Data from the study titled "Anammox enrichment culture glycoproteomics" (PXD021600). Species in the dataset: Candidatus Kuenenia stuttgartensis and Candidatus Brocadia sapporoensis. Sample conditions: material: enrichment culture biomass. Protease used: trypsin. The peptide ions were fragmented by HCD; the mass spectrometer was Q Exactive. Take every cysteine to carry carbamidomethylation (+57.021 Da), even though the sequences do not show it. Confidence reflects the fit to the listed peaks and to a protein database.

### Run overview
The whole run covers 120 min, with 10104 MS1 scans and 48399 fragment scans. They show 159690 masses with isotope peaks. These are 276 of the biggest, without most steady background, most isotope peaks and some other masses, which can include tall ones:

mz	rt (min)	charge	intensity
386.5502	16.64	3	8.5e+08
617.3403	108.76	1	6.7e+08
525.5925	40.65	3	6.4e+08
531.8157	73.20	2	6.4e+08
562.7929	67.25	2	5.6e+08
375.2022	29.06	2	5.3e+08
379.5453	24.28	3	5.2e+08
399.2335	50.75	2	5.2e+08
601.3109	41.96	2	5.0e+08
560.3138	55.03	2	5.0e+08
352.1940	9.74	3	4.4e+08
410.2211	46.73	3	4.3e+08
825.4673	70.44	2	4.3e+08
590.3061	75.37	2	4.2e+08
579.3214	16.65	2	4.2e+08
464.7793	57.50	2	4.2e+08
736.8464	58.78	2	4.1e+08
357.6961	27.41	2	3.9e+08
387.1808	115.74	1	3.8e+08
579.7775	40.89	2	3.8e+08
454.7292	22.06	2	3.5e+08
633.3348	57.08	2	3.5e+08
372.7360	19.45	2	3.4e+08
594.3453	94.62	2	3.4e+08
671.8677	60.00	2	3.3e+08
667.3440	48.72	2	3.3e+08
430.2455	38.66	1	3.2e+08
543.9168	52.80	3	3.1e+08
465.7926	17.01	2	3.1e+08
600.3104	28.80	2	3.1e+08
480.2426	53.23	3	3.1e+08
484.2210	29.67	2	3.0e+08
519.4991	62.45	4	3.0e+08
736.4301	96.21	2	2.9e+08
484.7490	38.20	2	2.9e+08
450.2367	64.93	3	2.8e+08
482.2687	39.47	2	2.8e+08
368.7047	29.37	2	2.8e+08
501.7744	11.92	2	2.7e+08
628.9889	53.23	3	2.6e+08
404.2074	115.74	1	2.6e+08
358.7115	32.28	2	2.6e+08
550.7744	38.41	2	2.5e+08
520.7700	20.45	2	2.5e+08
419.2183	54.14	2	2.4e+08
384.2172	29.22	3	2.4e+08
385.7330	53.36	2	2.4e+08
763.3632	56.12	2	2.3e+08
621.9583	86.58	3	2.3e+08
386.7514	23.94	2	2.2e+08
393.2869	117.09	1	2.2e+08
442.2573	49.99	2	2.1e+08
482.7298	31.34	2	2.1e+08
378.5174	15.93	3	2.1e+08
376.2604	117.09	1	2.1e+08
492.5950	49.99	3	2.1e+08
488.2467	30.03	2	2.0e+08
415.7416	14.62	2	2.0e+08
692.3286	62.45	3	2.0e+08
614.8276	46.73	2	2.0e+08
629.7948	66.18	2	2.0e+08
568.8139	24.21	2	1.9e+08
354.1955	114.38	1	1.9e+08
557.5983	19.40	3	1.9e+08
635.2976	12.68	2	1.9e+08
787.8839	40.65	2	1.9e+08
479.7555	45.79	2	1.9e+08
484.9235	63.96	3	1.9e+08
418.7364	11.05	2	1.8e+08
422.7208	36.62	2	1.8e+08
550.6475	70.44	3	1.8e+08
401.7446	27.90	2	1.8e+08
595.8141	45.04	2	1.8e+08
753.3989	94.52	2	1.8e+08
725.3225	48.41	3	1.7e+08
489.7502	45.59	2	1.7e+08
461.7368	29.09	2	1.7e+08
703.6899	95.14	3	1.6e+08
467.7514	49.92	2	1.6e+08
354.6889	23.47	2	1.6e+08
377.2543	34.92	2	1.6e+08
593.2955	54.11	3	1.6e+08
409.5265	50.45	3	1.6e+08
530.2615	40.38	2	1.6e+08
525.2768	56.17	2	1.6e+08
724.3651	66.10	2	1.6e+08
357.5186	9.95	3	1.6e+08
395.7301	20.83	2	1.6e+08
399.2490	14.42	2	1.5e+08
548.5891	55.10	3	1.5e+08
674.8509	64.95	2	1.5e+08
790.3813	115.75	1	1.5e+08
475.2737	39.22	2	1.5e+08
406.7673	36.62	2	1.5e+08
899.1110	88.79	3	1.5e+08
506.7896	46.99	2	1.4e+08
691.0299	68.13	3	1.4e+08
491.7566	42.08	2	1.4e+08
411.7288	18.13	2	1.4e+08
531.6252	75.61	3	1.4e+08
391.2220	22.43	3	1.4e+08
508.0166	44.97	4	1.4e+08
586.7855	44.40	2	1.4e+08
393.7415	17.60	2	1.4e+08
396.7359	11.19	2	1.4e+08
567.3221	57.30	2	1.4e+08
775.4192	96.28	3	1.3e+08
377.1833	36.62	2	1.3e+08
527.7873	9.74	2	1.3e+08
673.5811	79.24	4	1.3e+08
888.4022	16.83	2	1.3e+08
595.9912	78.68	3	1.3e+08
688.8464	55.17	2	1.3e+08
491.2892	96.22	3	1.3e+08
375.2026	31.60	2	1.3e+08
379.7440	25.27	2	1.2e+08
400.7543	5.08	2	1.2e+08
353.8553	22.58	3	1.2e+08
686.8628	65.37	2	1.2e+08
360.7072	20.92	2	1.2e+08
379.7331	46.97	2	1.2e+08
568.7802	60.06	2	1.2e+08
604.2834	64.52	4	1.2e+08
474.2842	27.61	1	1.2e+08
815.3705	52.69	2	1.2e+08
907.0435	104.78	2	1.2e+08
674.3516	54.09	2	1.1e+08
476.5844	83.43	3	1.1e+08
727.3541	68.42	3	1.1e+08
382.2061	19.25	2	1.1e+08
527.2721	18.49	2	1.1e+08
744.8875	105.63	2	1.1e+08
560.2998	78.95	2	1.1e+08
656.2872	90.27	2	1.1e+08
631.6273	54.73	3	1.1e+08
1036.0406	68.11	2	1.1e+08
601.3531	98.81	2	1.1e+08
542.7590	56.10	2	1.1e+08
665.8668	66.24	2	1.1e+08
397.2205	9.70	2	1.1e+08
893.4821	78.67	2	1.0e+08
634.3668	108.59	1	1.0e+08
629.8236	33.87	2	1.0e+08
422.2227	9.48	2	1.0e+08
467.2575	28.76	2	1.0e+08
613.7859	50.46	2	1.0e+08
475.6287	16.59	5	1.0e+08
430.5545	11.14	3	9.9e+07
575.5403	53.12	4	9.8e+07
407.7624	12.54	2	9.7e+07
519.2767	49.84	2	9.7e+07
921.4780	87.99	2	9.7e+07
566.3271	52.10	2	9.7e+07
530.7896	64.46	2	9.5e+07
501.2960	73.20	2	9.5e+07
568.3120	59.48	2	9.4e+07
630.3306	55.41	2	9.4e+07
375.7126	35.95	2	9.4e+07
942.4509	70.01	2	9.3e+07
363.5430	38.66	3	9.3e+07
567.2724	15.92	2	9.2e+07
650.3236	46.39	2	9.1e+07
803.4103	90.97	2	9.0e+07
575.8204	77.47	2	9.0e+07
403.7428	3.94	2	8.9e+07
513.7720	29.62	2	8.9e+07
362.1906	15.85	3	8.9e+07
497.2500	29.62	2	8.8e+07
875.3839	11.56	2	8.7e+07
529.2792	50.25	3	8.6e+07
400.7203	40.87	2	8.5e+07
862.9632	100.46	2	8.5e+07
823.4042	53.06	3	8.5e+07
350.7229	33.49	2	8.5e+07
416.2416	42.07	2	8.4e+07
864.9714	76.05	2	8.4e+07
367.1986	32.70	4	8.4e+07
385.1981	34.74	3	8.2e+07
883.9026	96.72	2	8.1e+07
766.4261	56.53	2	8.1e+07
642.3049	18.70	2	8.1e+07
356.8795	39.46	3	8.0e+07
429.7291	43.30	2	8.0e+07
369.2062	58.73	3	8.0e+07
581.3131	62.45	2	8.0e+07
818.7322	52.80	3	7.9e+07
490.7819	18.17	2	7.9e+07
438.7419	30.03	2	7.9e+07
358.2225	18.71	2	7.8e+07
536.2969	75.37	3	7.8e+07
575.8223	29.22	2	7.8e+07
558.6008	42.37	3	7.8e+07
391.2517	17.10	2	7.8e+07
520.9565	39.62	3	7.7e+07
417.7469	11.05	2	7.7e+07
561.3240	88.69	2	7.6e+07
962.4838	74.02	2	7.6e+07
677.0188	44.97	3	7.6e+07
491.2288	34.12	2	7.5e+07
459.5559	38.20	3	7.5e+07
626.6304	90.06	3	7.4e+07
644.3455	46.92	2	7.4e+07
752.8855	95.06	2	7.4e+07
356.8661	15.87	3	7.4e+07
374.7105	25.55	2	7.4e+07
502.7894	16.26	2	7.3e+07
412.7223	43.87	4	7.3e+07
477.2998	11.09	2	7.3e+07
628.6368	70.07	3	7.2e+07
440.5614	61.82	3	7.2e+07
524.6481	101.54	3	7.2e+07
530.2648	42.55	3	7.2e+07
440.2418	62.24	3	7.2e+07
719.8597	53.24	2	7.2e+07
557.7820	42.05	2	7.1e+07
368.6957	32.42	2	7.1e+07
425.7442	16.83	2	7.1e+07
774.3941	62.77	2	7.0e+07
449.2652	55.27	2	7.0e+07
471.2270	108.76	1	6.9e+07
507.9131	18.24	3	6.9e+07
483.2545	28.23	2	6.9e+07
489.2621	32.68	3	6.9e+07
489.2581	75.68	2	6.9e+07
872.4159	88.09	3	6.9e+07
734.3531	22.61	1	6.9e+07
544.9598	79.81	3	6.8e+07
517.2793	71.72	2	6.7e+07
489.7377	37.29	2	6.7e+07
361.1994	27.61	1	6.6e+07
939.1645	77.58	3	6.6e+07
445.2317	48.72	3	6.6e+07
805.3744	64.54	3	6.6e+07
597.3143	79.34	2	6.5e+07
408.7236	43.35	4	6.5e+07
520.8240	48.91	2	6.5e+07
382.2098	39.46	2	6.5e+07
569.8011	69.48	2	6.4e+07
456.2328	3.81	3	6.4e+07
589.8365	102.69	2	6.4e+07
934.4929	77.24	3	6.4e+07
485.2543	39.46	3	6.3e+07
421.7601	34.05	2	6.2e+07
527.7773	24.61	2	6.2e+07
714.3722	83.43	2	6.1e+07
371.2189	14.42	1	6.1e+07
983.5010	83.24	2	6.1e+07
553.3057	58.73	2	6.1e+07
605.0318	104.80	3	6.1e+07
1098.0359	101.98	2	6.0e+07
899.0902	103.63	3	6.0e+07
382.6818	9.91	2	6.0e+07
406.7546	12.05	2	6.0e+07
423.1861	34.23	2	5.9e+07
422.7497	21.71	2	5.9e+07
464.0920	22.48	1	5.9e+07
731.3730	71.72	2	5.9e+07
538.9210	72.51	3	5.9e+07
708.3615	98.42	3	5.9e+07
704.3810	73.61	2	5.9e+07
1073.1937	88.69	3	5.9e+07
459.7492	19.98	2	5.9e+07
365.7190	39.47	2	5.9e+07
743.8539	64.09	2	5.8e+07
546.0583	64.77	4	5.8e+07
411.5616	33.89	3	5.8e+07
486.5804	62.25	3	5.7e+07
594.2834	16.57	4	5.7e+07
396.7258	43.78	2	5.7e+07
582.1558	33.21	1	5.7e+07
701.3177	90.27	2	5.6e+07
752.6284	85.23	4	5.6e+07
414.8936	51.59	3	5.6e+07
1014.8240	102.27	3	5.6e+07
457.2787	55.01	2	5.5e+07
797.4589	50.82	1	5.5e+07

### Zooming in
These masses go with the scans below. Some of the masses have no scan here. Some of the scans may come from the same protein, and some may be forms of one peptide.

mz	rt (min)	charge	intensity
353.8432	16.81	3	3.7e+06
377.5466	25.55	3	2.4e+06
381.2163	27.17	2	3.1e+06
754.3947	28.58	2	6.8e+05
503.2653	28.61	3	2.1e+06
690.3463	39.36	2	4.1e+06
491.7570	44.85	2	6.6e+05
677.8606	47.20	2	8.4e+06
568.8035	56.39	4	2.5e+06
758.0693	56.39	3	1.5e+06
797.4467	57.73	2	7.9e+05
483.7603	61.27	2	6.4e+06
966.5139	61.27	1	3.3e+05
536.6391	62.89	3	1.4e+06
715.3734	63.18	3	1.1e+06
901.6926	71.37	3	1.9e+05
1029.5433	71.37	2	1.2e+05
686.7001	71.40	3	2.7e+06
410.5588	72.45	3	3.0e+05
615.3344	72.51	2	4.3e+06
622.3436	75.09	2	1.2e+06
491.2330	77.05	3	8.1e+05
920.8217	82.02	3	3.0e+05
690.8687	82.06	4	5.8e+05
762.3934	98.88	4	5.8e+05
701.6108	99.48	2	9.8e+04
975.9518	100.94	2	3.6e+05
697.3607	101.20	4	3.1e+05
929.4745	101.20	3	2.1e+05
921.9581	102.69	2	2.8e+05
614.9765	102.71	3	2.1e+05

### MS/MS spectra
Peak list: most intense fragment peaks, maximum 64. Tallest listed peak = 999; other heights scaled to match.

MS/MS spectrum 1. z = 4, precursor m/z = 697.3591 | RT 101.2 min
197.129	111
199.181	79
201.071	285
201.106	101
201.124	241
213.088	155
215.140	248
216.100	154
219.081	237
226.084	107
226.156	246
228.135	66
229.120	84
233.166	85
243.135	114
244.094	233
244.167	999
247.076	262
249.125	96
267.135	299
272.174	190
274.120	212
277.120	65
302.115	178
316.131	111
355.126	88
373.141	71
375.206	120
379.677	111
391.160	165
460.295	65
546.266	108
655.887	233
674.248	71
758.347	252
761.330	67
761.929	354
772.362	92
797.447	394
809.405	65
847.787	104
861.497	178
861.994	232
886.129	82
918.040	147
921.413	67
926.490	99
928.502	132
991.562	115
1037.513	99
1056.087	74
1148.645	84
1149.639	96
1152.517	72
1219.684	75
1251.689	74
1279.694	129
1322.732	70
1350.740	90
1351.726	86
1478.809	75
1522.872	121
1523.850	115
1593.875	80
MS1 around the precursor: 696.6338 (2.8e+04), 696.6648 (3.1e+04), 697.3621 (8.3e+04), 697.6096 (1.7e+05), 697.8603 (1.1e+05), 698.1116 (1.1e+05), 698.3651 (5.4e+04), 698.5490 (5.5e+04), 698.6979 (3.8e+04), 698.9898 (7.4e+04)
Peak assignments: a2 (219.08), y2-H2O (226.16), y2 (244.17), b2 (247.08), y3 (375.21), internal NEF (391.16), internal FLKA (460.30), y11^2 (655.89), y13^2 (761.93), y14^2 (797.45), y15^2 (861.50), y15^2 13C (861.99), y16^2 (918.04), y8 (928.50), y17^2 (991.56), y18^2 (1056.09), y14 (1593.88)
Matches:
1) MDWENEFLKAPDIIRPLSQQMPK - 0.99
Protein: Hypothetical (Tetraheme) protein (KSMBR1_1463, Q1PZE9, Kuenenia stuttgartiensis)

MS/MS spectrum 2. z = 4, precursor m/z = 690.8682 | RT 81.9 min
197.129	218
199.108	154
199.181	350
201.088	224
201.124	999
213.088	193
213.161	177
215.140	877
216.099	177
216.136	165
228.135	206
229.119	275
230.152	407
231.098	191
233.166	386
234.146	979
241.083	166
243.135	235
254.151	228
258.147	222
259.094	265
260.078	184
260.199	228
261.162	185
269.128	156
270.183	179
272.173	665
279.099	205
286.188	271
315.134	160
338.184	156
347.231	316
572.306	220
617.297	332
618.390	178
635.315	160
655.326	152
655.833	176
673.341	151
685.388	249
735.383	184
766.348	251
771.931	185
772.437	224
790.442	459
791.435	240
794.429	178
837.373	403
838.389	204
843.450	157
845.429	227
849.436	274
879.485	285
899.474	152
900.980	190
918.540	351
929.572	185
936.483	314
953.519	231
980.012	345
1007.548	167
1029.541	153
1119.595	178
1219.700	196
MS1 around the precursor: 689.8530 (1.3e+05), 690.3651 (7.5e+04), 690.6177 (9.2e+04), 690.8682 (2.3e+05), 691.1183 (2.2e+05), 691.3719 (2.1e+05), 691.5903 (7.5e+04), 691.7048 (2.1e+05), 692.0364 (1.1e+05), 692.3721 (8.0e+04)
Peak assignments: b2-H2O (197.13), b2 (215.14), y2-H2O (216.14), y2 (234.15), internal NAE (315.13), y3 (347.23), y6 (618.39), y8-H2O (772.44), y8 (790.44), b7 (849.44), y17^2 (899.47), y9 (918.54), y19^2 (1029.54), y12 (1219.70)
Matches:
1) TIEETKFLTNAEYSTIKGDSALISK selected as M+1 - 0.90
Protein: Hypothetical (Tetraheme) protein (KSMBR1_1463, Q1PZE9, Kuenenia stuttgartiensis)

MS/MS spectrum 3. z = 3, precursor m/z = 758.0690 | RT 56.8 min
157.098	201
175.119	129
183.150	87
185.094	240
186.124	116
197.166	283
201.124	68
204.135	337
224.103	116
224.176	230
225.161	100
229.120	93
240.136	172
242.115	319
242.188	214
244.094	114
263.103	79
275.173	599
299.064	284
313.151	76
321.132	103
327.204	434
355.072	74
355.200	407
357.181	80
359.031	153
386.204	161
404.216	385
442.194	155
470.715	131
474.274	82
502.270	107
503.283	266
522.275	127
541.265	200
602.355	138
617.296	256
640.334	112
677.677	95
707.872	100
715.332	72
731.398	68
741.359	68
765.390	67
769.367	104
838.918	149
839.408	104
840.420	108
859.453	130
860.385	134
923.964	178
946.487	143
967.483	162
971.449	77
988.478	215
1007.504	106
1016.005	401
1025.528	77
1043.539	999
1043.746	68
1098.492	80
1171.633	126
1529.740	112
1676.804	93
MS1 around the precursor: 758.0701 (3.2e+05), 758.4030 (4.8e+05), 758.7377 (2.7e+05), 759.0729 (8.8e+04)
Peak assignments: internal PS-CO (157.10), internal PS (185.09), y2-H2O (186.12), internal EV-CO (201.12), y2 (204.14), internal PSG-H2O (224.10), b2-H2O (224.18), b2-NH3 (225.16), internal EV (229.12), internal PSG (242.12), b2 (242.19), internal NE (244.09), internal FD (263.10), y3 (275.17), internal PSQ (313.15), internal EKP (355.20), internal QEV (357.18), y4-H2O (386.20), y4 (404.22), internal PSQE (442.19), internal PSGIF (502.27), y5 (503.28), y10^2 (522.28), internal PSQEV (541.27), y6 (602.36), internal PSGIFD (617.30), internal PSQEVV (640.33), y19^3 (677.68), y13^2 (707.87), y7 (731.40), y14^2 (765.39), y15^2 (838.92), y8 (859.45), y17^2 (923.96), y9 (946.49), y18^2 (967.48), y19-NH3^2 (1007.50), y19^2 (1016.01), y10-H2O (1025.53), y10 (1043.54), y11 (1171.63), y14 (1529.74), y15 (1676.80)
Matches:
1) KLPSGIFDNEKPSQEVVEAGK - 0.99
Protein: Hypothetical (Tetraheme) protein (KSMBR1_1463, Q1PZE9, Kuenenia stuttgartiensis)

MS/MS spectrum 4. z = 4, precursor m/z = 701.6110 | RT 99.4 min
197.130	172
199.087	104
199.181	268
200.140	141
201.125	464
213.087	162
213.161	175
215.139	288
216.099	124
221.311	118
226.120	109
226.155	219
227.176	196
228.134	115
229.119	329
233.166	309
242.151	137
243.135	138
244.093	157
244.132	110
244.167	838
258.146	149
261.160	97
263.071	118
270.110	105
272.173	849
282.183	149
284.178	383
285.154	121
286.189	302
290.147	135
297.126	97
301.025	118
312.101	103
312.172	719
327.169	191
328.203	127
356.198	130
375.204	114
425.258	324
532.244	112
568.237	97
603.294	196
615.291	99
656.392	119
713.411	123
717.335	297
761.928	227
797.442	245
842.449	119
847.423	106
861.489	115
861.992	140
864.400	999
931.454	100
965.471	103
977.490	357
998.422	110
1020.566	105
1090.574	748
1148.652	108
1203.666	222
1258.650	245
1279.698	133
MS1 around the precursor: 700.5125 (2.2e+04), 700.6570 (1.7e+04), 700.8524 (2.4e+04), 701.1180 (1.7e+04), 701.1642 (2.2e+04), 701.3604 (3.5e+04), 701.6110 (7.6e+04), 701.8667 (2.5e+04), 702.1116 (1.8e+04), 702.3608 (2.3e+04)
Peak assignments: y2-H2O (226.16), y2 (244.17), b2 (263.07), y3 (375.20), y12^2 (713.41), y13^2 (761.93), y14^2 (797.44), y15^2 (861.49), y15^2 13C (861.99), b16-H2O^2 (977.49)
Matches:
1) M(ox)DWENEFLKAPDIIRPLSQQMPK selected as M+1 - 0.65
2) MDW(ox)ENEFLKAPDIIRPLSQQMPK selected as M+1 - 0.20
Same sequence; the site is what is uncertain.
Protein: Hypothetical (Tetraheme) protein (KSMBR1_1463, Q1PZE9, Kuenenia stuttgartiensis)

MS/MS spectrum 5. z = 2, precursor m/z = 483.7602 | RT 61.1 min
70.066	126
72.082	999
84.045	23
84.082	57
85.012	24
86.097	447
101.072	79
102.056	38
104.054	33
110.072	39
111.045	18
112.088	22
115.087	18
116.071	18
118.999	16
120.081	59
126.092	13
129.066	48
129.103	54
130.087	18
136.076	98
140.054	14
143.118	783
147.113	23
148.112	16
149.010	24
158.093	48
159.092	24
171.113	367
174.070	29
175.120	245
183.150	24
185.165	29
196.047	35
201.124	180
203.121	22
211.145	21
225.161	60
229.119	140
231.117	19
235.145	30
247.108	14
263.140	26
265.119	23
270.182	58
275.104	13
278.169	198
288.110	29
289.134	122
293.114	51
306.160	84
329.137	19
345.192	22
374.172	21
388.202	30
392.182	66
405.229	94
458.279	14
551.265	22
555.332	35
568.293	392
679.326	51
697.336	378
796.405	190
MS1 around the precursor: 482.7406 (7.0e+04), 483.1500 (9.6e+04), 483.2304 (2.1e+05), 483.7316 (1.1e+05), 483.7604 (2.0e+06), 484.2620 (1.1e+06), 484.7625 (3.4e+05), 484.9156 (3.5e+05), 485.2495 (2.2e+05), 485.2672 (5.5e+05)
Peak assignments: imm. V (72.08), imm. E-H2O (84.05), imm. L/I (86.10), imm. E (102.06), imm. M (104.05), imm. R-NH3 (112.09), imm. Y (136.08), a2 (143.12), y1-NH3 (158.09), b2 (171.11), y1 (175.12), internal VE-CO (201.12), internal VM-CO (203.12), internal VE (229.12), internal VM (231.12), internal YV-CO (235.15), internal YV (263.14), internal EY-CO (265.12), b3 (270.18), internal EY-H2O (275.10), y2-NH3 (289.13), internal EY (293.11), y2 (306.16), internal VEY-H2O (374.17), y3-NH3 (388.20), internal VEY (392.18), y3 (405.23), y4-NH3 (551.27), y4 (568.29), y5-H2O (679.33), y5 (697.34), y6 (796.41)
Matches:
1) GLVEYVMR - 0.99
Protein: Hypothetical (Tetraheme) protein (KSMBR1_1463, Q1PZE9, Kuenenia stuttgartiensis)

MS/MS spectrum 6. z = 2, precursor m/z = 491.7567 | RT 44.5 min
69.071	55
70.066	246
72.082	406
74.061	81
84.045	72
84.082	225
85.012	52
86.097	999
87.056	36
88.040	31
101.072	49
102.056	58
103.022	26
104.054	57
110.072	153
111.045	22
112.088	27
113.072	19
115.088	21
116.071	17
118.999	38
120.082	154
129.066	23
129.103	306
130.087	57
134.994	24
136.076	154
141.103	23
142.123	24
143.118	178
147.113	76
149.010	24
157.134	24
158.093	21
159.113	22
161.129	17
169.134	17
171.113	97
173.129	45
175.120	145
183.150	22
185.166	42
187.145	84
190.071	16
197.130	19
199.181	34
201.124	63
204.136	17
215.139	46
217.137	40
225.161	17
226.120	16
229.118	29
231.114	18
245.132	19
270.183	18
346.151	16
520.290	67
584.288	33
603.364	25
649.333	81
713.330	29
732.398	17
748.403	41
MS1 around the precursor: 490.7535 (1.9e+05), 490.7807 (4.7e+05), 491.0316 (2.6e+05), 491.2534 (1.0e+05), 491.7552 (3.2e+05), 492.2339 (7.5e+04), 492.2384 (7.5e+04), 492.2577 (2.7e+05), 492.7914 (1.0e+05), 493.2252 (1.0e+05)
Compared with scan 5, this peptide measures about 15.99 Da heavier. Recurring here: that scan's b2, b3 and y1. Shifted by that mass: that scan's y4 to 584.29, y5 to 713.33.
Peak assignments: imm. V (72.08), imm. E-H2O (84.05), imm. L/I (86.10), imm. E (102.06), imm. M (104.05), imm. R-NH3 (112.09), imm. Y (136.08), a2 (143.12), y1-NH3 (158.09), b2 (171.11), y1 (175.12), internal VE-CO (201.12), internal VE (229.12), b3 (270.18), y4-CH4SO (520.29), y4 (584.29), y5-CH4SO (649.33), y5 (713.33), y6-CH4SO (748.40)
Matches:
1) GLVEYVM(ox)R - 0.90
Protein: Hypothetical (Tetraheme) protein (KSMBR1_1463, Q1PZE9, Kuenenia stuttgartiensis)

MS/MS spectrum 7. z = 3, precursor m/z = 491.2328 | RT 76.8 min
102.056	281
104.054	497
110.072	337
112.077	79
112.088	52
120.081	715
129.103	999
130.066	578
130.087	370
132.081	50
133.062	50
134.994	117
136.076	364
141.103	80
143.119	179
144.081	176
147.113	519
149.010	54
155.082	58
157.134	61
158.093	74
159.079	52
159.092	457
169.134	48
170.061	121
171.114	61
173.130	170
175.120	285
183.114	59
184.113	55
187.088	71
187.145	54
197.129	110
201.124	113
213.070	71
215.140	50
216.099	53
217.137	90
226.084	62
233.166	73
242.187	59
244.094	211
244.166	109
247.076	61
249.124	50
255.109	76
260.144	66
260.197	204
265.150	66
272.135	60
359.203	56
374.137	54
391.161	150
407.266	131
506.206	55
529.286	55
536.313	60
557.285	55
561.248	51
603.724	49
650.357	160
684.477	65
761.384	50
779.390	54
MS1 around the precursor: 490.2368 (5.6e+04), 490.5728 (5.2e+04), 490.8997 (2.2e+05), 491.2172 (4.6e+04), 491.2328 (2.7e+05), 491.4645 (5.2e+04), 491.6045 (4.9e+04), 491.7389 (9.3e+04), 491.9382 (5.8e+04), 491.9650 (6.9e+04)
Peak assignments: imm. E (102.06), imm. M (104.05), imm. F (120.08), y1-H2O (129.10), y1-NH3 (130.09), y1 (147.11), imm. W (159.09), b3-H2O^2 (187.09), y2-H2O (242.19), b2 (260.14), y2 (260.20), internal NEF (391.16), y3 (407.27), b4 (506.21), y4 (536.31), internal KMDW (561.25), y5 (650.36), y6-H2O (761.38), y6 (779.39)
Matches:
1) MKMDWENEFLK selected as M+1 - 0.99
Protein: Hypothetical (Tetraheme) protein (KSMBR1_1463, Q1PZE9, Kuenenia stuttgartiensis)

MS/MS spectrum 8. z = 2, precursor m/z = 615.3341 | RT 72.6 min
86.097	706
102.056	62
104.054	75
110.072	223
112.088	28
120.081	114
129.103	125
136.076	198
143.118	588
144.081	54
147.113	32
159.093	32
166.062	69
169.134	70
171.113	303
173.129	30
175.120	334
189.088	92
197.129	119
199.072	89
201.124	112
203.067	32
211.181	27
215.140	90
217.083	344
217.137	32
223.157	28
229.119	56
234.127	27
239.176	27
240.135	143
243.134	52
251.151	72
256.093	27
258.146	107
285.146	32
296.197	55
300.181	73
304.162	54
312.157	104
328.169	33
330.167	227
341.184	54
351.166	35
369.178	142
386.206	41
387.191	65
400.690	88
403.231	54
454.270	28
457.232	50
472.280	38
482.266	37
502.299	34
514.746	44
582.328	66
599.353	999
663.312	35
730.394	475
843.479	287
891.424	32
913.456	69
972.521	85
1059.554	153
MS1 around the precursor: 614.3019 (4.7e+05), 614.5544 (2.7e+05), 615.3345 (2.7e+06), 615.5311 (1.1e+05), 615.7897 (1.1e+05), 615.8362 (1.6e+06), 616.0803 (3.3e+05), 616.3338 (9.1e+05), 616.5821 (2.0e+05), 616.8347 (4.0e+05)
Peak assignments: imm. L/I (86.10), imm. E (102.06), imm. M (104.05), imm. R-NH3 (112.09), a2 (143.12), internal PV-CO (169.13), b2 (171.11), internal LS-CO (173.13), y1 (175.12), internal SE-CO (189.09), internal PV (197.13), internal SE-H2O (199.07), internal LS (201.12), internal EL-CO (215.14), internal SE (217.08), internal VE (229.12), b3-H2O (240.14), internal EL (243.13), b3 (258.15), internal PVV (296.20), y5^2 (300.18), y2 (304.16), internal LSE-H2O (312.16), internal MPV (328.17), internal LSE (330.17), b4-H2O (369.18), y3-NH3 (386.21), b4 (387.19), y3 (403.23), b5-H2O (482.27), y4 (502.30), y5-NH3 (582.33), y5 (599.35), y6 (730.39), y7 (843.48), y8 (972.52), y9 (1059.55)
Matches:
1) GLSELMPVVER - 0.90
2) GISELMPVVER - 0.10
The sequence fits with Ile and with Leu.
Protein: Hypothetical (Tetraheme) protein (KSMBR1_1463, Q1PZE9, Kuenenia stuttgartiensis)

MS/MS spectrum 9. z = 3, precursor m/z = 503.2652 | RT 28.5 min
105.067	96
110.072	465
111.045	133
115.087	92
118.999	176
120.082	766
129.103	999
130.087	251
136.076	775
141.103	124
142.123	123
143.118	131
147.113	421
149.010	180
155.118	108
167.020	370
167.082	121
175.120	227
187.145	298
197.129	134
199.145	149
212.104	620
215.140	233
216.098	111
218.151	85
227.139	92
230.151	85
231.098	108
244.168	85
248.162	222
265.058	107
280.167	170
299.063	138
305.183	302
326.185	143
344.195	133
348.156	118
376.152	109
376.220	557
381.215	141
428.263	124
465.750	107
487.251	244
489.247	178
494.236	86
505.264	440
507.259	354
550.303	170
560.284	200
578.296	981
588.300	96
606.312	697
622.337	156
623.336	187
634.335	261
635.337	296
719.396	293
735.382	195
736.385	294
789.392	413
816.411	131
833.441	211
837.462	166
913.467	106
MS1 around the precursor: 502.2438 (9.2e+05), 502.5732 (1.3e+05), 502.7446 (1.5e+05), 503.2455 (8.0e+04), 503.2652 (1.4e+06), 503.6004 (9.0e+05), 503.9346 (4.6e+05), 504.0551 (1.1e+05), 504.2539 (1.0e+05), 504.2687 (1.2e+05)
Peak assignments: y1-H2O (129.10), y1-NH3 (130.09), imm. Y (136.08), y1 (147.11), internal LT-CO (187.15), internal LT-H2O (197.13), internal PN (212.10), internal LT (215.14), internal GGT (216.10), y2-H2O (230.15), internal TE (231.10), y2 (248.16), y3 (305.18), b4-H2O (326.19), b4 (344.20), y4 (376.22), y9^2 (465.75), y5-H2O (487.25), b5-H2O (489.25), y5 (505.26), b5 (507.26), a6 (550.30), b6-H2O (560.28), b6 (578.30), y6-H2O (588.30), y6 (606.31), y7 (719.40), b8 (789.39), y8-NH3 (816.41), y8 (833.44), y9-NH3 (913.47)
Matches:
1) KGGTYAPNLTEAGTK - 0.99
Protein: Hypothetical (Tetraheme) protein (KSMBR1_1463, Q1PZE9, Kuenenia stuttgartiensis)

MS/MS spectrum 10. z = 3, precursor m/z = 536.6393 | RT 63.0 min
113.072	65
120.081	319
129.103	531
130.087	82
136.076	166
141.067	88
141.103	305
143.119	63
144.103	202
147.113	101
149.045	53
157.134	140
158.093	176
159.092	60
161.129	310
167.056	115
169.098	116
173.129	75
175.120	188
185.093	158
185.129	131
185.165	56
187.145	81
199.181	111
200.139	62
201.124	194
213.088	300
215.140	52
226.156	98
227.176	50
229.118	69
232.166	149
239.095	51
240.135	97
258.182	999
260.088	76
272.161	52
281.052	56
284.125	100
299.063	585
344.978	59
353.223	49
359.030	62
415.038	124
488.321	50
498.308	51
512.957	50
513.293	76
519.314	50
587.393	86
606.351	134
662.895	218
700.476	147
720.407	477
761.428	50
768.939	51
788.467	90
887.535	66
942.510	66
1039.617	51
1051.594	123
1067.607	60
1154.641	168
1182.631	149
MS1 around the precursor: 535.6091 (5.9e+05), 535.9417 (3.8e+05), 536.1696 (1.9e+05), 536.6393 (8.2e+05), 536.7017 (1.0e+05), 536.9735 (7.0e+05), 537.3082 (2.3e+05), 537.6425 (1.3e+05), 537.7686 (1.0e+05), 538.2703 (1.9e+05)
Peak assignments: -
Matches: unknown

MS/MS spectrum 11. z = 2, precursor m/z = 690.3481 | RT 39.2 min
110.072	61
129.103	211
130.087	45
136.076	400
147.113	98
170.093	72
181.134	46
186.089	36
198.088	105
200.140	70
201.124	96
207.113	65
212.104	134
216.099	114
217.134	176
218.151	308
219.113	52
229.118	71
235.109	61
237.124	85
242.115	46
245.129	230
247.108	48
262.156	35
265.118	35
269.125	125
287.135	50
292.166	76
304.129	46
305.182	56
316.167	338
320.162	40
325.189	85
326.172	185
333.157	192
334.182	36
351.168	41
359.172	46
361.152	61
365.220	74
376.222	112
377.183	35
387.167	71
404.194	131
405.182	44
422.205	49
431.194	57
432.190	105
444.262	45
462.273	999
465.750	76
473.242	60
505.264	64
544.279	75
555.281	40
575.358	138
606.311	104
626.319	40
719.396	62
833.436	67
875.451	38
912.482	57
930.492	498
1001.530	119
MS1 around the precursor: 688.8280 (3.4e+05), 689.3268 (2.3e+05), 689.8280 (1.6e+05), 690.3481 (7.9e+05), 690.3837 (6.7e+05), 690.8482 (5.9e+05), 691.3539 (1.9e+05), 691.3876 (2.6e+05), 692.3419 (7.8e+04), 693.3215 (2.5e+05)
Against scan 9, the neutral mass is about 128.09 Da lighter. Shared peaks include scan 9's y1, y3, y4, y5, y6, y7, y8 and y9^2. Shifted by that mass: scan 9's b4 to 216.10 (b3 here).
Peak assignments: y1-H2O (129.10), y1-NH3 (130.09), imm. Y (136.08), y1 (147.11), b3-H2O (198.09), b3 (216.10), y3 (305.18), internal PNL (325.19), b4-H2O (361.15), y4 (376.22), b5-H2O (432.19), y9^2 (465.75), y5 (505.26), internal PNLTE (555.28), y6 (606.31), internal PNLTEA (626.32), y7 (719.40), y8 (833.44), y9-H2O (912.48), y9 (930.49), y10 (1001.53)
Matches:
1) GGTYAPNLTEAGTK - 0.99
Protein: Hypothetical (Tetraheme) protein (KSMBR1_1463, Q1PZE9, Kuenenia stuttgartiensis)

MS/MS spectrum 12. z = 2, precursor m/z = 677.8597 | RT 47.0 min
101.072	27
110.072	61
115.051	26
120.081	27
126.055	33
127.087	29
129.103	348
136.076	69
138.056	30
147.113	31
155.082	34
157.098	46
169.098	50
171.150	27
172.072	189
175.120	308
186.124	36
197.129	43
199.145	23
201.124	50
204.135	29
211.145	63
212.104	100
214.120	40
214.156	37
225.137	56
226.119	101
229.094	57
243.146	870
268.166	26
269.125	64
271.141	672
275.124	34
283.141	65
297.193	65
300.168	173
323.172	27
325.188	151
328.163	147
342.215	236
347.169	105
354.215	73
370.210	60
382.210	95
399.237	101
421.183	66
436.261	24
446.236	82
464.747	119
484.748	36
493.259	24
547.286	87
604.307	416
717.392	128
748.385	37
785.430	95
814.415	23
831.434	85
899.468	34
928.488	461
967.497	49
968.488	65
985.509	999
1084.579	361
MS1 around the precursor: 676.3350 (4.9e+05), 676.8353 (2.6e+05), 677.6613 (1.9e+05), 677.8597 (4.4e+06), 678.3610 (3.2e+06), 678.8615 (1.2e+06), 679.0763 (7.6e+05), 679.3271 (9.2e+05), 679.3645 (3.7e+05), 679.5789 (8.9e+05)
Peak assignments: b2 (115.05), internal GP-CO (127.09), internal GV-CO (129.10), internal GP (155.08), internal GV (157.10), internal VV-CO (171.15), b3 (172.07), y1 (175.12), internal VV (199.15), internal TV (201.12), internal PN (212.10), internal GGV (214.12), a4 (243.15), internal GPN (269.13), b4 (271.14), internal PNL (325.19), a5 (342.22), y3 (347.17), b5 (370.21), internal GPNL (382.21), y4 (446.24), y9^2 (464.75), y10-NH3^2 (484.75), y10^2 (493.26), y5 (547.29), y6 (604.31), y7 (717.39), y8-NH3 (814.42), y8 (831.43), y9 (928.49), y10-H2O (967.50), y10-NH3 (968.49), y10 (985.51), y11 (1084.58)
Matches:
1) GGGVVGPNLGTVGDR - 0.99
Protein: Hypothetical (Tetraheme) protein (KSMBR1_1463, Q1PZE9, Kuenenia stuttgartiensis)

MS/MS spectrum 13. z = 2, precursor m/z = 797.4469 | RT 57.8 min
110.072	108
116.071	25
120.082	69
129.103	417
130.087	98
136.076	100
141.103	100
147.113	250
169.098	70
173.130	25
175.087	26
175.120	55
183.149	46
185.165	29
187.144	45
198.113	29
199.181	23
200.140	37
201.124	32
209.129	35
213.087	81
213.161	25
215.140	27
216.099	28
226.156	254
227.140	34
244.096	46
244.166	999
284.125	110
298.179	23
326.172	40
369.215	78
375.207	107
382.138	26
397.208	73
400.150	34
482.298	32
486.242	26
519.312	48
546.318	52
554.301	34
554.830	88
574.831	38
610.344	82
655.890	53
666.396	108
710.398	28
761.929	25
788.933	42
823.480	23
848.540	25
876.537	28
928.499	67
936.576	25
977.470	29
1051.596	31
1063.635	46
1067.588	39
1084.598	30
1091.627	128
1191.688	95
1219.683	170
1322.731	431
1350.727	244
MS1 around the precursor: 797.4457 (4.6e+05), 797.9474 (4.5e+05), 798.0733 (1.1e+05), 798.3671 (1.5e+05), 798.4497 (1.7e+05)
Compared with scan 1, the neutral mass is about 1192.53 Da lighter. The peaks in common include that scan's y2, y3, y8, y11^2 and y13^2.
Peak assignments: y1-H2O (129.10), y1-NH3 (130.09), a2 (141.10), y1 (147.11), b2 (169.10), internal LS-CO (173.13), internal LS (201.12), internal PD (213.09), internal SQ (216.10), y2-H2O (226.16), y2-NH3 (227.14), y2 (244.17), b3 (284.13), internal PLS (298.18), internal PDI (326.17), a4 (369.22), y3 (375.21), b4 (397.21), y4-NH3 (486.24), b10^2 (546.32), b11^2 (610.34), y11^2 (655.89), b6 (666.40), y13^2 (761.93), precursor-NH3^2 (788.93), a8 (848.54), b8 (876.54), y8 (928.50), a10 (1063.64), y9 (1084.60), b10 (1091.63), a11 (1191.69), b11 (1219.68), a12 (1322.73), b12 (1350.73)
Matches:
1) APDIIRPLSQQMPK - 0.99
Protein: Hypothetical (Tetraheme) protein (KSMBR1_1463, Q1PZE9, Kuenenia stuttgartiensis)

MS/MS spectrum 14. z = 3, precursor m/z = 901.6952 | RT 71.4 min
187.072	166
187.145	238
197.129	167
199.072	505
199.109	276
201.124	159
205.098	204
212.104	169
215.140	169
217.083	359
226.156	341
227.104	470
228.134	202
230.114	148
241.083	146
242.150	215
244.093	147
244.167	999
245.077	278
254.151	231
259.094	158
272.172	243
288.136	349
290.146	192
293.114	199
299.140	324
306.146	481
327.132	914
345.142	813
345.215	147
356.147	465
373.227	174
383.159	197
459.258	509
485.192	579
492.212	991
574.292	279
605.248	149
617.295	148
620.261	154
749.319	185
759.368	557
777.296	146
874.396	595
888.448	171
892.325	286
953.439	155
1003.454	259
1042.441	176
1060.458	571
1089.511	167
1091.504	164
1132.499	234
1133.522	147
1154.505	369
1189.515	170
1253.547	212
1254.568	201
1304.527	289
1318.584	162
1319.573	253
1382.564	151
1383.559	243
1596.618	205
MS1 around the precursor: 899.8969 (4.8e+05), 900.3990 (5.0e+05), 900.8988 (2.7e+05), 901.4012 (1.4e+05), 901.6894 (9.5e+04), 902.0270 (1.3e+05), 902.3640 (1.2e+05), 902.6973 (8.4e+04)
Peak assignments: internal EG (187.07), b2-H2O (199.07), internal TP (199.11), internal TQ-H2O (212.10), b2 (217.08), y2-H2O (226.16), internal PE (227.10), internal TQ (230.11), internal EE-H2O (241.08), internal QD (244.09), y2 (244.17), internal ED (245.08), internal EE (259.09), internal EY (293.11), b3-H2O (327.13), b3 (345.14), y3 (345.22), internal PEE (356.15), y5 (459.26), internal PEEE (485.19), b4 (492.21), y6 (574.29), b5-H2O (605.25), y8 (759.37), internal PEEEYE (777.30), y9 (874.40), y11-H2O (1042.44), y11 (1060.46), y12 (1189.52), y13 (1304.53)
Matches:
1) DTQFMPEEEYEDEGEDGQDGGTPK - 0.99
Protein: Hypothetical (Tetraheme) protein (KSMBR1_1463, Q1PZE9, Kuenenia stuttgartiensis)

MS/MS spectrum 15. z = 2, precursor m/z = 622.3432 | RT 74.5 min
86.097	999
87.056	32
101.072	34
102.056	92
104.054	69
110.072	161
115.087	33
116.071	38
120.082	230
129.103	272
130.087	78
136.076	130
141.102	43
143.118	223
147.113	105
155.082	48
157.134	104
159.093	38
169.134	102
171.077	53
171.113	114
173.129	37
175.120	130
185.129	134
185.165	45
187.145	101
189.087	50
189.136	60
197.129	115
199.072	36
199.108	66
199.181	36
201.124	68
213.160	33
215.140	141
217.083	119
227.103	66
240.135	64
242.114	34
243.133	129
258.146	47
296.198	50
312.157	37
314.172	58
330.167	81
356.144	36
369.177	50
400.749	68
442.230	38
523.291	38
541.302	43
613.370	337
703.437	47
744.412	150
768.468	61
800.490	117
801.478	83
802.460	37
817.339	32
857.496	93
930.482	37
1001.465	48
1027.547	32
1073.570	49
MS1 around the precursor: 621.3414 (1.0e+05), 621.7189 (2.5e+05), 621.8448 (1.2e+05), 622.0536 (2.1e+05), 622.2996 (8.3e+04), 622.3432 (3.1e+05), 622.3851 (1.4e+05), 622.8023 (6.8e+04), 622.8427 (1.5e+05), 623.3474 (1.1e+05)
Against scan 8, this peptide measures about 14.02 Da heavier. Recurring here: scan 8's b2, b3 and y1. Moved by the same mass: that scan's y5 to 613.37, y6 to 744.41, y7 to 857.50, y9 to 1073.57.
Peak assignments: imm. L/I (86.10), imm. E (102.06), imm. M (104.05), a2 (143.12), b2 (171.11), y1 (175.12), b3-H2O (240.14), b3 (258.15), internal PVV (296.20), internal LSE-H2O (312.16), internal LSE (330.17), b4-H2O (369.18), y5 (613.37), y6 (744.41), y7 (857.50), y9 (1073.57)
Matches:
1) GLSELMPVVE(me)R - 0.75
2) GLSELMPVVER(me) - 0.10
Same sequence; the site is what is uncertain.
Protein: Hypothetical (Tetraheme) protein (KSMBR1_1463, Q1PZE9, Kuenenia stuttgartiensis)

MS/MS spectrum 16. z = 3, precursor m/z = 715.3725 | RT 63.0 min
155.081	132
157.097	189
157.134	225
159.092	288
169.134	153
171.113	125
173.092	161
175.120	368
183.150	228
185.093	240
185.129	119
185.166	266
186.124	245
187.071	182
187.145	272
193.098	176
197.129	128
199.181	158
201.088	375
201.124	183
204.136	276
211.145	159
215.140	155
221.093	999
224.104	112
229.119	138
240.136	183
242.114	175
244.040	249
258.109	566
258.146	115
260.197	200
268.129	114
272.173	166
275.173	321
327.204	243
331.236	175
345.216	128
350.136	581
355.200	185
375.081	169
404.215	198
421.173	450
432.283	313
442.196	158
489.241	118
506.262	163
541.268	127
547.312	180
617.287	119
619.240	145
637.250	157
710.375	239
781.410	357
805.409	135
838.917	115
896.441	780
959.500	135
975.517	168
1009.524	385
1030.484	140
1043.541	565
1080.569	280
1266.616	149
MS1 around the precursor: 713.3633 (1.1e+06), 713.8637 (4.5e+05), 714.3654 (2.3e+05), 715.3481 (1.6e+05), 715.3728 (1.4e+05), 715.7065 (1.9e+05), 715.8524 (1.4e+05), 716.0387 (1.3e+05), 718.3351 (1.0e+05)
Compared with scan 3, this peptide measures about 128.09 Da lighter. The peaks in common include that scan's y2, y3, y4, y10 and y15^2.
Peak assignments: a2 (183.15), y2-H2O (186.12), y2 (204.14), b2 (211.15), y3-NH3 (258.15), y3 (275.17), a4 (327.20), b4 (355.20), y4 (404.22), y15^2 (838.92), y10 (1043.54)
Matches:
1) LPSGIFDNEKPSQEVVEAGK - 0.90
Protein: Hypothetical (Tetraheme) protein (KSMBR1_1463, Q1PZE9, Kuenenia stuttgartiensis)

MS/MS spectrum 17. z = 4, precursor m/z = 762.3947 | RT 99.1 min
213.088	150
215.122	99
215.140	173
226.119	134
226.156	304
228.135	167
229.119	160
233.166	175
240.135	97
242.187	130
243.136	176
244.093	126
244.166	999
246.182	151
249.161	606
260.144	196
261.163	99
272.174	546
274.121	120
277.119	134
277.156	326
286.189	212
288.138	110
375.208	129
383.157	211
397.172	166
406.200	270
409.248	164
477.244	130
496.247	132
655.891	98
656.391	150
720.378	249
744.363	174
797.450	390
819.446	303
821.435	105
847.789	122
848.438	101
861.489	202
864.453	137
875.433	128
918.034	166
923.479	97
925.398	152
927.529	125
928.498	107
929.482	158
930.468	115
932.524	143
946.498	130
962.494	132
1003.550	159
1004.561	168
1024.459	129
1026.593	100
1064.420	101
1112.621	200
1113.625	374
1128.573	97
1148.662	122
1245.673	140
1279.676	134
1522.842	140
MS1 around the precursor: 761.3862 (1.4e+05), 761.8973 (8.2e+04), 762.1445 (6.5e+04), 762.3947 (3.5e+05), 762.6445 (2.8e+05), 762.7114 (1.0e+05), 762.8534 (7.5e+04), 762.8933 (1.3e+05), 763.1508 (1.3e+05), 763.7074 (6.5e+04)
Peak assignments: y2-H2O (226.16), y2 (244.17), b2 (260.14), y3 (375.21), y11^2 (655.89), y11^2 13C (656.39), y14^2 (797.45), b21^3 (848.44), y15^2 (861.49), y16^2 (918.03), y8 (928.50), y23^3 (929.48), b8 (1064.42), y13 (1522.84)
Matches:
1) MKMDWENEFLKAPDIIRPLSQQMPK selected as M+1 - 0.90
Protein: Hypothetical (Tetraheme) protein (KSMBR1_1463, Q1PZE9, Kuenenia stuttgartiensis)

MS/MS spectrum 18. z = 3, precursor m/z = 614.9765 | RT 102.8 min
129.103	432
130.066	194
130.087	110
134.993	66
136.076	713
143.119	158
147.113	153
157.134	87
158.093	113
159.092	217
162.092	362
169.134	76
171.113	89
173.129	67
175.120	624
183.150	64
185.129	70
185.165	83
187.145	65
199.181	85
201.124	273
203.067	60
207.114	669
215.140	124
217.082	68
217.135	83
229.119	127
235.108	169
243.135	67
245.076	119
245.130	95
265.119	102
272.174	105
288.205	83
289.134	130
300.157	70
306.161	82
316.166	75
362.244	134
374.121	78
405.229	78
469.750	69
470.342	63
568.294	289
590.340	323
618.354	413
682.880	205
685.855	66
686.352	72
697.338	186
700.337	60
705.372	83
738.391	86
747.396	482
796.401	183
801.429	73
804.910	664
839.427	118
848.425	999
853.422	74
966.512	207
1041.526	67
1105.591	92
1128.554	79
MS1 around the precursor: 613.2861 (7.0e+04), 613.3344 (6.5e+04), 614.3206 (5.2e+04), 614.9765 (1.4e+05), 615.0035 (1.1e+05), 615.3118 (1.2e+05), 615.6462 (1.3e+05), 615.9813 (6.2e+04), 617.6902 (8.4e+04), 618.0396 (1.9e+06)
Compared with scan 5, this peptide measures about 876.40 Da heavier. Shared peaks include scan 5's y1, y2, y3, y4, y5 and y6.
Peak assignments: imm. Y (136.08), internal GL-CO (143.12), y1-NH3 (158.09), internal GL (171.11), y1 (175.12), internal VE-CO (201.12), internal SD (203.07), a2 (207.11), internal EI-CO (215.14), internal DE-CO (217.08), internal VE (229.12), b2 (235.11), internal EI (243.14), internal DE (245.08), y2-NH3 (289.13), y2 (306.16), internal DEE (374.12), y3 (405.23), y4 (568.29), y10^2 (618.35), y11^2 (682.88), y5 (697.34), y12-H2O^2 (738.39), y12^2 (747.40), y6 (796.40), y13^2 (804.91), y14-H2O^2 (839.43), y14^2 (848.43), y8 (966.51), y9-NH3 (1105.59)
Matches:
1) FSDEEIRGLVEYVMR - 0.99
Protein: Hypothetical (Tetraheme) protein (KSMBR1_1463, Q1PZE9, Kuenenia stuttgartiensis)

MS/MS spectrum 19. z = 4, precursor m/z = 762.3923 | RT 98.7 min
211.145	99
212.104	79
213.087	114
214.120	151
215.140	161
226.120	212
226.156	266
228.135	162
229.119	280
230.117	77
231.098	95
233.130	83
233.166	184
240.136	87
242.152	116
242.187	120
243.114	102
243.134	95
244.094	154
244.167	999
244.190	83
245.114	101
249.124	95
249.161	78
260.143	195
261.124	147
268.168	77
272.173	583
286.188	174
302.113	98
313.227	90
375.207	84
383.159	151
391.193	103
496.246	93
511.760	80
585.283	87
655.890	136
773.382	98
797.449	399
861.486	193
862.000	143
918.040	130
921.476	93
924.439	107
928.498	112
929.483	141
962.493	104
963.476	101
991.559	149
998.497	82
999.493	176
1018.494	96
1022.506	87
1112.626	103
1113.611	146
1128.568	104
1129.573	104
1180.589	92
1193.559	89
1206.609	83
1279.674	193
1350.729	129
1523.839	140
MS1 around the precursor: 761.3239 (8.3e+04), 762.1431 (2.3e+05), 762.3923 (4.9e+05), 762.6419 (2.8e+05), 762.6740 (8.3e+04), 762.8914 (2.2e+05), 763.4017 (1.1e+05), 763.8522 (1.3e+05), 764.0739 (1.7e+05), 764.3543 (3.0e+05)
Peak assignments: y2-H2O (226.16), b2-NH3 (243.11), y2 (244.17), b2 (260.14), internal LKA (313.23), y3 (375.21), b3 (391.19), y11^2 (655.89), y14^2 (797.45), y15^2 (861.49), y16^2 (918.04), y8 (928.50), y17^2 (991.56), y19^2 (1113.61)
Matches:
1) MKMDWEN(deam)EFLKAPDIIRPLSQQMPK - 0.45
2) MKMDWENEFLKAPDIIRPLSQQMPK selected as M+1 - 0.45
Either deamidation, or the instrument picked a heavier isotope.
Protein: Hypothetical (Tetraheme) protein (KSMBR1_1463, Q1PZE9, Kuenenia stuttgartiensis)

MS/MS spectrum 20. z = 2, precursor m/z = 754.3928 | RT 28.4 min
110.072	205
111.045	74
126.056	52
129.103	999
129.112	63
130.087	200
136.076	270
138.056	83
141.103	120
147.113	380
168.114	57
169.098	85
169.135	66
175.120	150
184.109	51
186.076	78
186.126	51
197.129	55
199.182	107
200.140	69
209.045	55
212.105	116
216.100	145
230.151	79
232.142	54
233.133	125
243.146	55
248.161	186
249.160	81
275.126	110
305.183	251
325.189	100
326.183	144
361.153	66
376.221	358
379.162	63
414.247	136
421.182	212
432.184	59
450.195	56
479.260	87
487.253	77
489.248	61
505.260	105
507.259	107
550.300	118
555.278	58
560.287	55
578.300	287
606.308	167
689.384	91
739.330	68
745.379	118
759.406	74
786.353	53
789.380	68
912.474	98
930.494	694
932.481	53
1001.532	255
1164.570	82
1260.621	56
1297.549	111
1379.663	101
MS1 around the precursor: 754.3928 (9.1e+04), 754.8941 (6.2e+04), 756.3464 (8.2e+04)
Same neutral mass as scan 9, at another charge and at about the same time. Recurring here: that scan's b6, b8, y1, y2, y3, y4, y5 and y6.
Peak assignments: y1-H2O (129.10), y1-NH3 (130.09), imm. Y (136.08), y1 (147.11), b2-H2O (168.11), b2-NH3 (169.10), internal PN-CO (184.11), b2 (186.13), internal PN (212.11), internal GGT (216.10), y2-H2O (230.15), b3 (243.15), y2 (248.16), y3 (305.18), internal PNL (325.19), b4-H2O (326.18), y4 (376.22), internal GGTY (379.16), a5 (479.26), y5-H2O (487.25), b5-H2O (489.25), y5 (505.26), b5 (507.26), a6 (550.30), internal PNLTE (555.28), b6-H2O (560.29), b6 (578.30), y6 (606.31), precursor-H2O^2 (745.38), b8 (789.38), y9-H2O (912.47), y9 (930.49), y10 (1001.53), y11 (1164.57), b13 (1260.62), y14 (1379.66)
Matches:
1) KGGTYAPNLTEAGTK - 0.99
Protein: Hypothetical (Tetraheme) protein (KSMBR1_1463, Q1PZE9, Kuenenia stuttgartiensis)

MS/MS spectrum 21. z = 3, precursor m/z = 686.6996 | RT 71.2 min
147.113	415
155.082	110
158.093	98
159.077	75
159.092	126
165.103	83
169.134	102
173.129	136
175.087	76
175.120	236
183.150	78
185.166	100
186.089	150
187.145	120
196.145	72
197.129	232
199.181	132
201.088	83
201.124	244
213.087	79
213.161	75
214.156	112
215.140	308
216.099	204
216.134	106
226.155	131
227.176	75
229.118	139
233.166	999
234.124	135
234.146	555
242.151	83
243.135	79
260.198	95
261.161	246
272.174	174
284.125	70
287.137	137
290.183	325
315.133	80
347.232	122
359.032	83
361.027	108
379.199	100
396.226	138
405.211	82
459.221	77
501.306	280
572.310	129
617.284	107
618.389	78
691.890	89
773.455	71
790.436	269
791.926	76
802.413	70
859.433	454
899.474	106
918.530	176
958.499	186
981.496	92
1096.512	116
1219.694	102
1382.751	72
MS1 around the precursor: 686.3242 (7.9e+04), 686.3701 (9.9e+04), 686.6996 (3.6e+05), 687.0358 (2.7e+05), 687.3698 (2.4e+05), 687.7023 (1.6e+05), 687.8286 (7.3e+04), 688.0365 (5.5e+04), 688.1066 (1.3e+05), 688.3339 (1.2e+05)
Peak assignments: y1 (147.11), y2-H2O (216.13), a2 (233.17), y2 (234.15), b2 (261.16), internal TNA (287.14), internal NAE (315.13), y3 (347.23), b4-NH3 (459.22), y6 (618.39), y13^2 (691.89), y8 (790.44), y15^2 (791.93), y17^2 (899.47), y9 (918.53), y12 (1219.69), y13 (1382.75)
Matches:
1) FLTNAEYSTIKGDSALISK - 0.99
Protein: Hypothetical (Tetraheme) protein (KSMBR1_1463, Q1PZE9, Kuenenia stuttgartiensis)

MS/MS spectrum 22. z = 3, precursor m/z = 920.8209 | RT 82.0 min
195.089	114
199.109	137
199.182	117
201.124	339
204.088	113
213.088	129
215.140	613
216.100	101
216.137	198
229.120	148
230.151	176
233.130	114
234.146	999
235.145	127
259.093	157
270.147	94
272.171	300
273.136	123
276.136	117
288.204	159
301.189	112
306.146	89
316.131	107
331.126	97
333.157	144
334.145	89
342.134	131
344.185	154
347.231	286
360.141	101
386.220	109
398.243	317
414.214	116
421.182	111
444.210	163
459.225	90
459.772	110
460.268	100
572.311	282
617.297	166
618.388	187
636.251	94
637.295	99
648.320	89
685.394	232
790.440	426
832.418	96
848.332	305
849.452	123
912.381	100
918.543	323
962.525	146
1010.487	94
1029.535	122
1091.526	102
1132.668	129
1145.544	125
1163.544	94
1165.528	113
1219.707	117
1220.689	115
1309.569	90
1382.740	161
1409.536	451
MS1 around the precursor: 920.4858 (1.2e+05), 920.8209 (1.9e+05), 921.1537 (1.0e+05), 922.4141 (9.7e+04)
Peak assignments: b2 (215.14), y2-H2O (216.14), y2 (234.15), y6-NH3^2 (301.19), internal GDSA (331.13), internal EET-H2O (342.13), b3 (344.19), y3 (347.23), internal EET (360.14), y9^2 (459.77), y6 (618.39), y8 (790.44), b7-NH3 (832.42), b7 (849.45), y9 (918.54), b8 (962.53), y19^2 (1029.54), y11 (1132.67), y12 (1219.71), y13 (1382.74)
Matches:
1) TIEETKFLTNAEYSTIKGDSALISK selected as M+1 - 0.98
Protein: Hypothetical (Tetraheme) protein (KSMBR1_1463, Q1PZE9, Kuenenia stuttgartiensis)

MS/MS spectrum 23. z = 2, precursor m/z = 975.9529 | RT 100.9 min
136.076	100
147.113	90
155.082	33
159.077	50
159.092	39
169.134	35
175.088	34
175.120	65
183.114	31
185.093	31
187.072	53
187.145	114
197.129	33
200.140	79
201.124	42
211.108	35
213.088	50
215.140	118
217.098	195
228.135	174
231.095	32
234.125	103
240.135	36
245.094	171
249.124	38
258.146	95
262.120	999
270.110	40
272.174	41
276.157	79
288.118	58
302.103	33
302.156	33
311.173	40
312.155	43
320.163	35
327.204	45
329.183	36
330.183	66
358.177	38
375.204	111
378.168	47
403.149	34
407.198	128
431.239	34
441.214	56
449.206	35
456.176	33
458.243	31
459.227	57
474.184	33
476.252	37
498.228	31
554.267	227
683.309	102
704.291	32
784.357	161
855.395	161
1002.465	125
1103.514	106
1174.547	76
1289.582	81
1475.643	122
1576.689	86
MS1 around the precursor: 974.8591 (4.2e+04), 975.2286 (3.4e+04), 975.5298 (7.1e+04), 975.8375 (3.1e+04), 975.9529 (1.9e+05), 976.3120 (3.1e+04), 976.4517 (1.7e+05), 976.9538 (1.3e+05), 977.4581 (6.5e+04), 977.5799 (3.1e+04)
Peak assignments: y1 (147.11), internal TG (159.08), internal GE (187.07), internal LT-CO (187.15), internal LT-H2O (197.13), internal NL-CO (200.14), internal LT (215.14), internal NL (228.14), a2 (234.13), b2-NH3 (245.09), internal TF (249.12), y2-H2O (258.15), b2 (262.12), internal TGE-H2O (270.11), y2 (276.16), internal TGE (288.12), internal NLT-H2O (311.17), internal ATF (320.16), internal NLT (329.18), b3-NH3 (358.18), b3 (375.20), internal TEF (378.17), internal TGED (403.15), y3 (407.20), internal FATE (449.21), b4-H2O (458.24), b4-NH3 (459.23), b4 (476.25), y4 (554.27), y5 (683.31), y6 (784.36), y7 (855.40), y8 (1002.47), y9 (1103.51), y10 (1174.55), y11 (1289.58), y13 (1475.64), y14 (1576.69)
Matches:
1) FNLTGEDATFATEFMEK - 0.90
Protein: Hypothetical (Tetraheme) protein (KSMBR1_1463, Q1PZE9, Kuenenia stuttgartiensis)

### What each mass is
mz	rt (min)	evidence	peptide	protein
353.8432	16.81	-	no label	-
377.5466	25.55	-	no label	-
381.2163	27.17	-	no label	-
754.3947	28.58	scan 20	KGGTYAPNLTEAGTK	Hypothetical (Tetraheme) protein (Q1PZE9)
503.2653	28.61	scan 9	KGGTYAPNLTEAGTK	Hypothetical (Tetraheme) protein (Q1PZE9)
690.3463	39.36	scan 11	GGTYAPNLTEAGTK	Hypothetical (Tetraheme) protein (Q1PZE9)
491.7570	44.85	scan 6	GLVEYVM(ox)R	Hypothetical (Tetraheme) protein (Q1PZE9)
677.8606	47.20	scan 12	GGGVVGPNLGTVGDR	Hypothetical (Tetraheme) protein (Q1PZE9)
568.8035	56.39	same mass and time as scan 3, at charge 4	KLPSGIFDNEKPSQEVVEAGK	Hypothetical (Tetraheme) protein (Q1PZE9)
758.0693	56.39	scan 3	KLPSGIFDNEKPSQEVVEAGK	Hypothetical (Tetraheme) protein (Q1PZE9)
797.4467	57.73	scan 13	APDIIRPLSQQMPK	Hypothetical (Tetraheme) protein (Q1PZE9)
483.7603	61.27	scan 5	GLVEYVMR	Hypothetical (Tetraheme) protein (Q1PZE9)
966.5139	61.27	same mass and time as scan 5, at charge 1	GLVEYVMR	Hypothetical (Tetraheme) protein (Q1PZE9)
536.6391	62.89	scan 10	no label	-
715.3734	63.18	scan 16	LPSGIFDNEKPSQEVVEAGK	Hypothetical (Tetraheme) protein (Q1PZE9)
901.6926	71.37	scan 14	DTQFMPEEEYEDEGEDGQDGGTPK	Hypothetical (Tetraheme) protein (Q1PZE9)
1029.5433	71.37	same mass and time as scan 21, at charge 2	FLTNAEYSTIKGDSALISK	Hypothetical (Tetraheme) protein (Q1PZE9)
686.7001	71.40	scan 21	FLTNAEYSTIKGDSALISK	Hypothetical (Tetraheme) protein (Q1PZE9)
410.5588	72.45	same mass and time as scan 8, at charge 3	GLSELMPVVER	Hypothetical (Tetraheme) protein (Q1PZE9)
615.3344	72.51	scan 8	GLSELMPVVER	Hypothetical (Tetraheme) protein (Q1PZE9)
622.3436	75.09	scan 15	GLSELMPVVE(me)R (site uncertain)	Hypothetical (Tetraheme) protein (Q1PZE9)
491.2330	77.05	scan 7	MKMDWENEFLK selected as M+1	Hypothetical (Tetraheme) protein (Q1PZE9)
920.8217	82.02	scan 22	TIEETKFLTNAEYSTIKGDSALISK selected as M+1	Hypothetical (Tetraheme) protein (Q1PZE9)
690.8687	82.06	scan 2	TIEETKFLTNAEYSTIKGDSALISK selected as M+1	Hypothetical (Tetraheme) protein (Q1PZE9)
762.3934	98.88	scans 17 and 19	MKMDWENEFLKAPDIIRPLSQQMPK selected as M+1	Hypothetical (Tetraheme) protein (Q1PZE9)
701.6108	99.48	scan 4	M(ox)DWENEFLKAPDIIRPLSQQMPK selected as M+1 (site uncertain)	Hypothetical (Tetraheme) protein (Q1PZE9)
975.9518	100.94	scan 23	FNLTGEDATFATEFMEK	Hypothetical (Tetraheme) protein (Q1PZE9)
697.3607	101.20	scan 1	MDWENEFLKAPDIIRPLSQQMPK	Hypothetical (Tetraheme) protein (Q1PZE9)
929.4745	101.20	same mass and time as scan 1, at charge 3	MDWENEFLKAPDIIRPLSQQMPK	Hypothetical (Tetraheme) protein (Q1PZE9)
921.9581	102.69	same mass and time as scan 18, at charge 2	FSDEEIRGLVEYVMR	Hypothetical (Tetraheme) protein (Q1PZE9)
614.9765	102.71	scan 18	FSDEEIRGLVEYVMR	Hypothetical (Tetraheme) protein (Q1PZE9)

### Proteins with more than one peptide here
- Scans 1, 2, 3, 4, 5, 6, 7, 8, 9, 11, 12, 13, 14, 15, 16, 17, 18, 19, 20, 21, 22 and 23: 16 peptides of Hypothetical (Tetraheme) protein (KSMBR1_1463, Q1PZE9, Kuenenia stuttgartiensis). These scans cover residues 220-283, 301-311, 337-393, 399-419 and 437-451 of its 500 residues.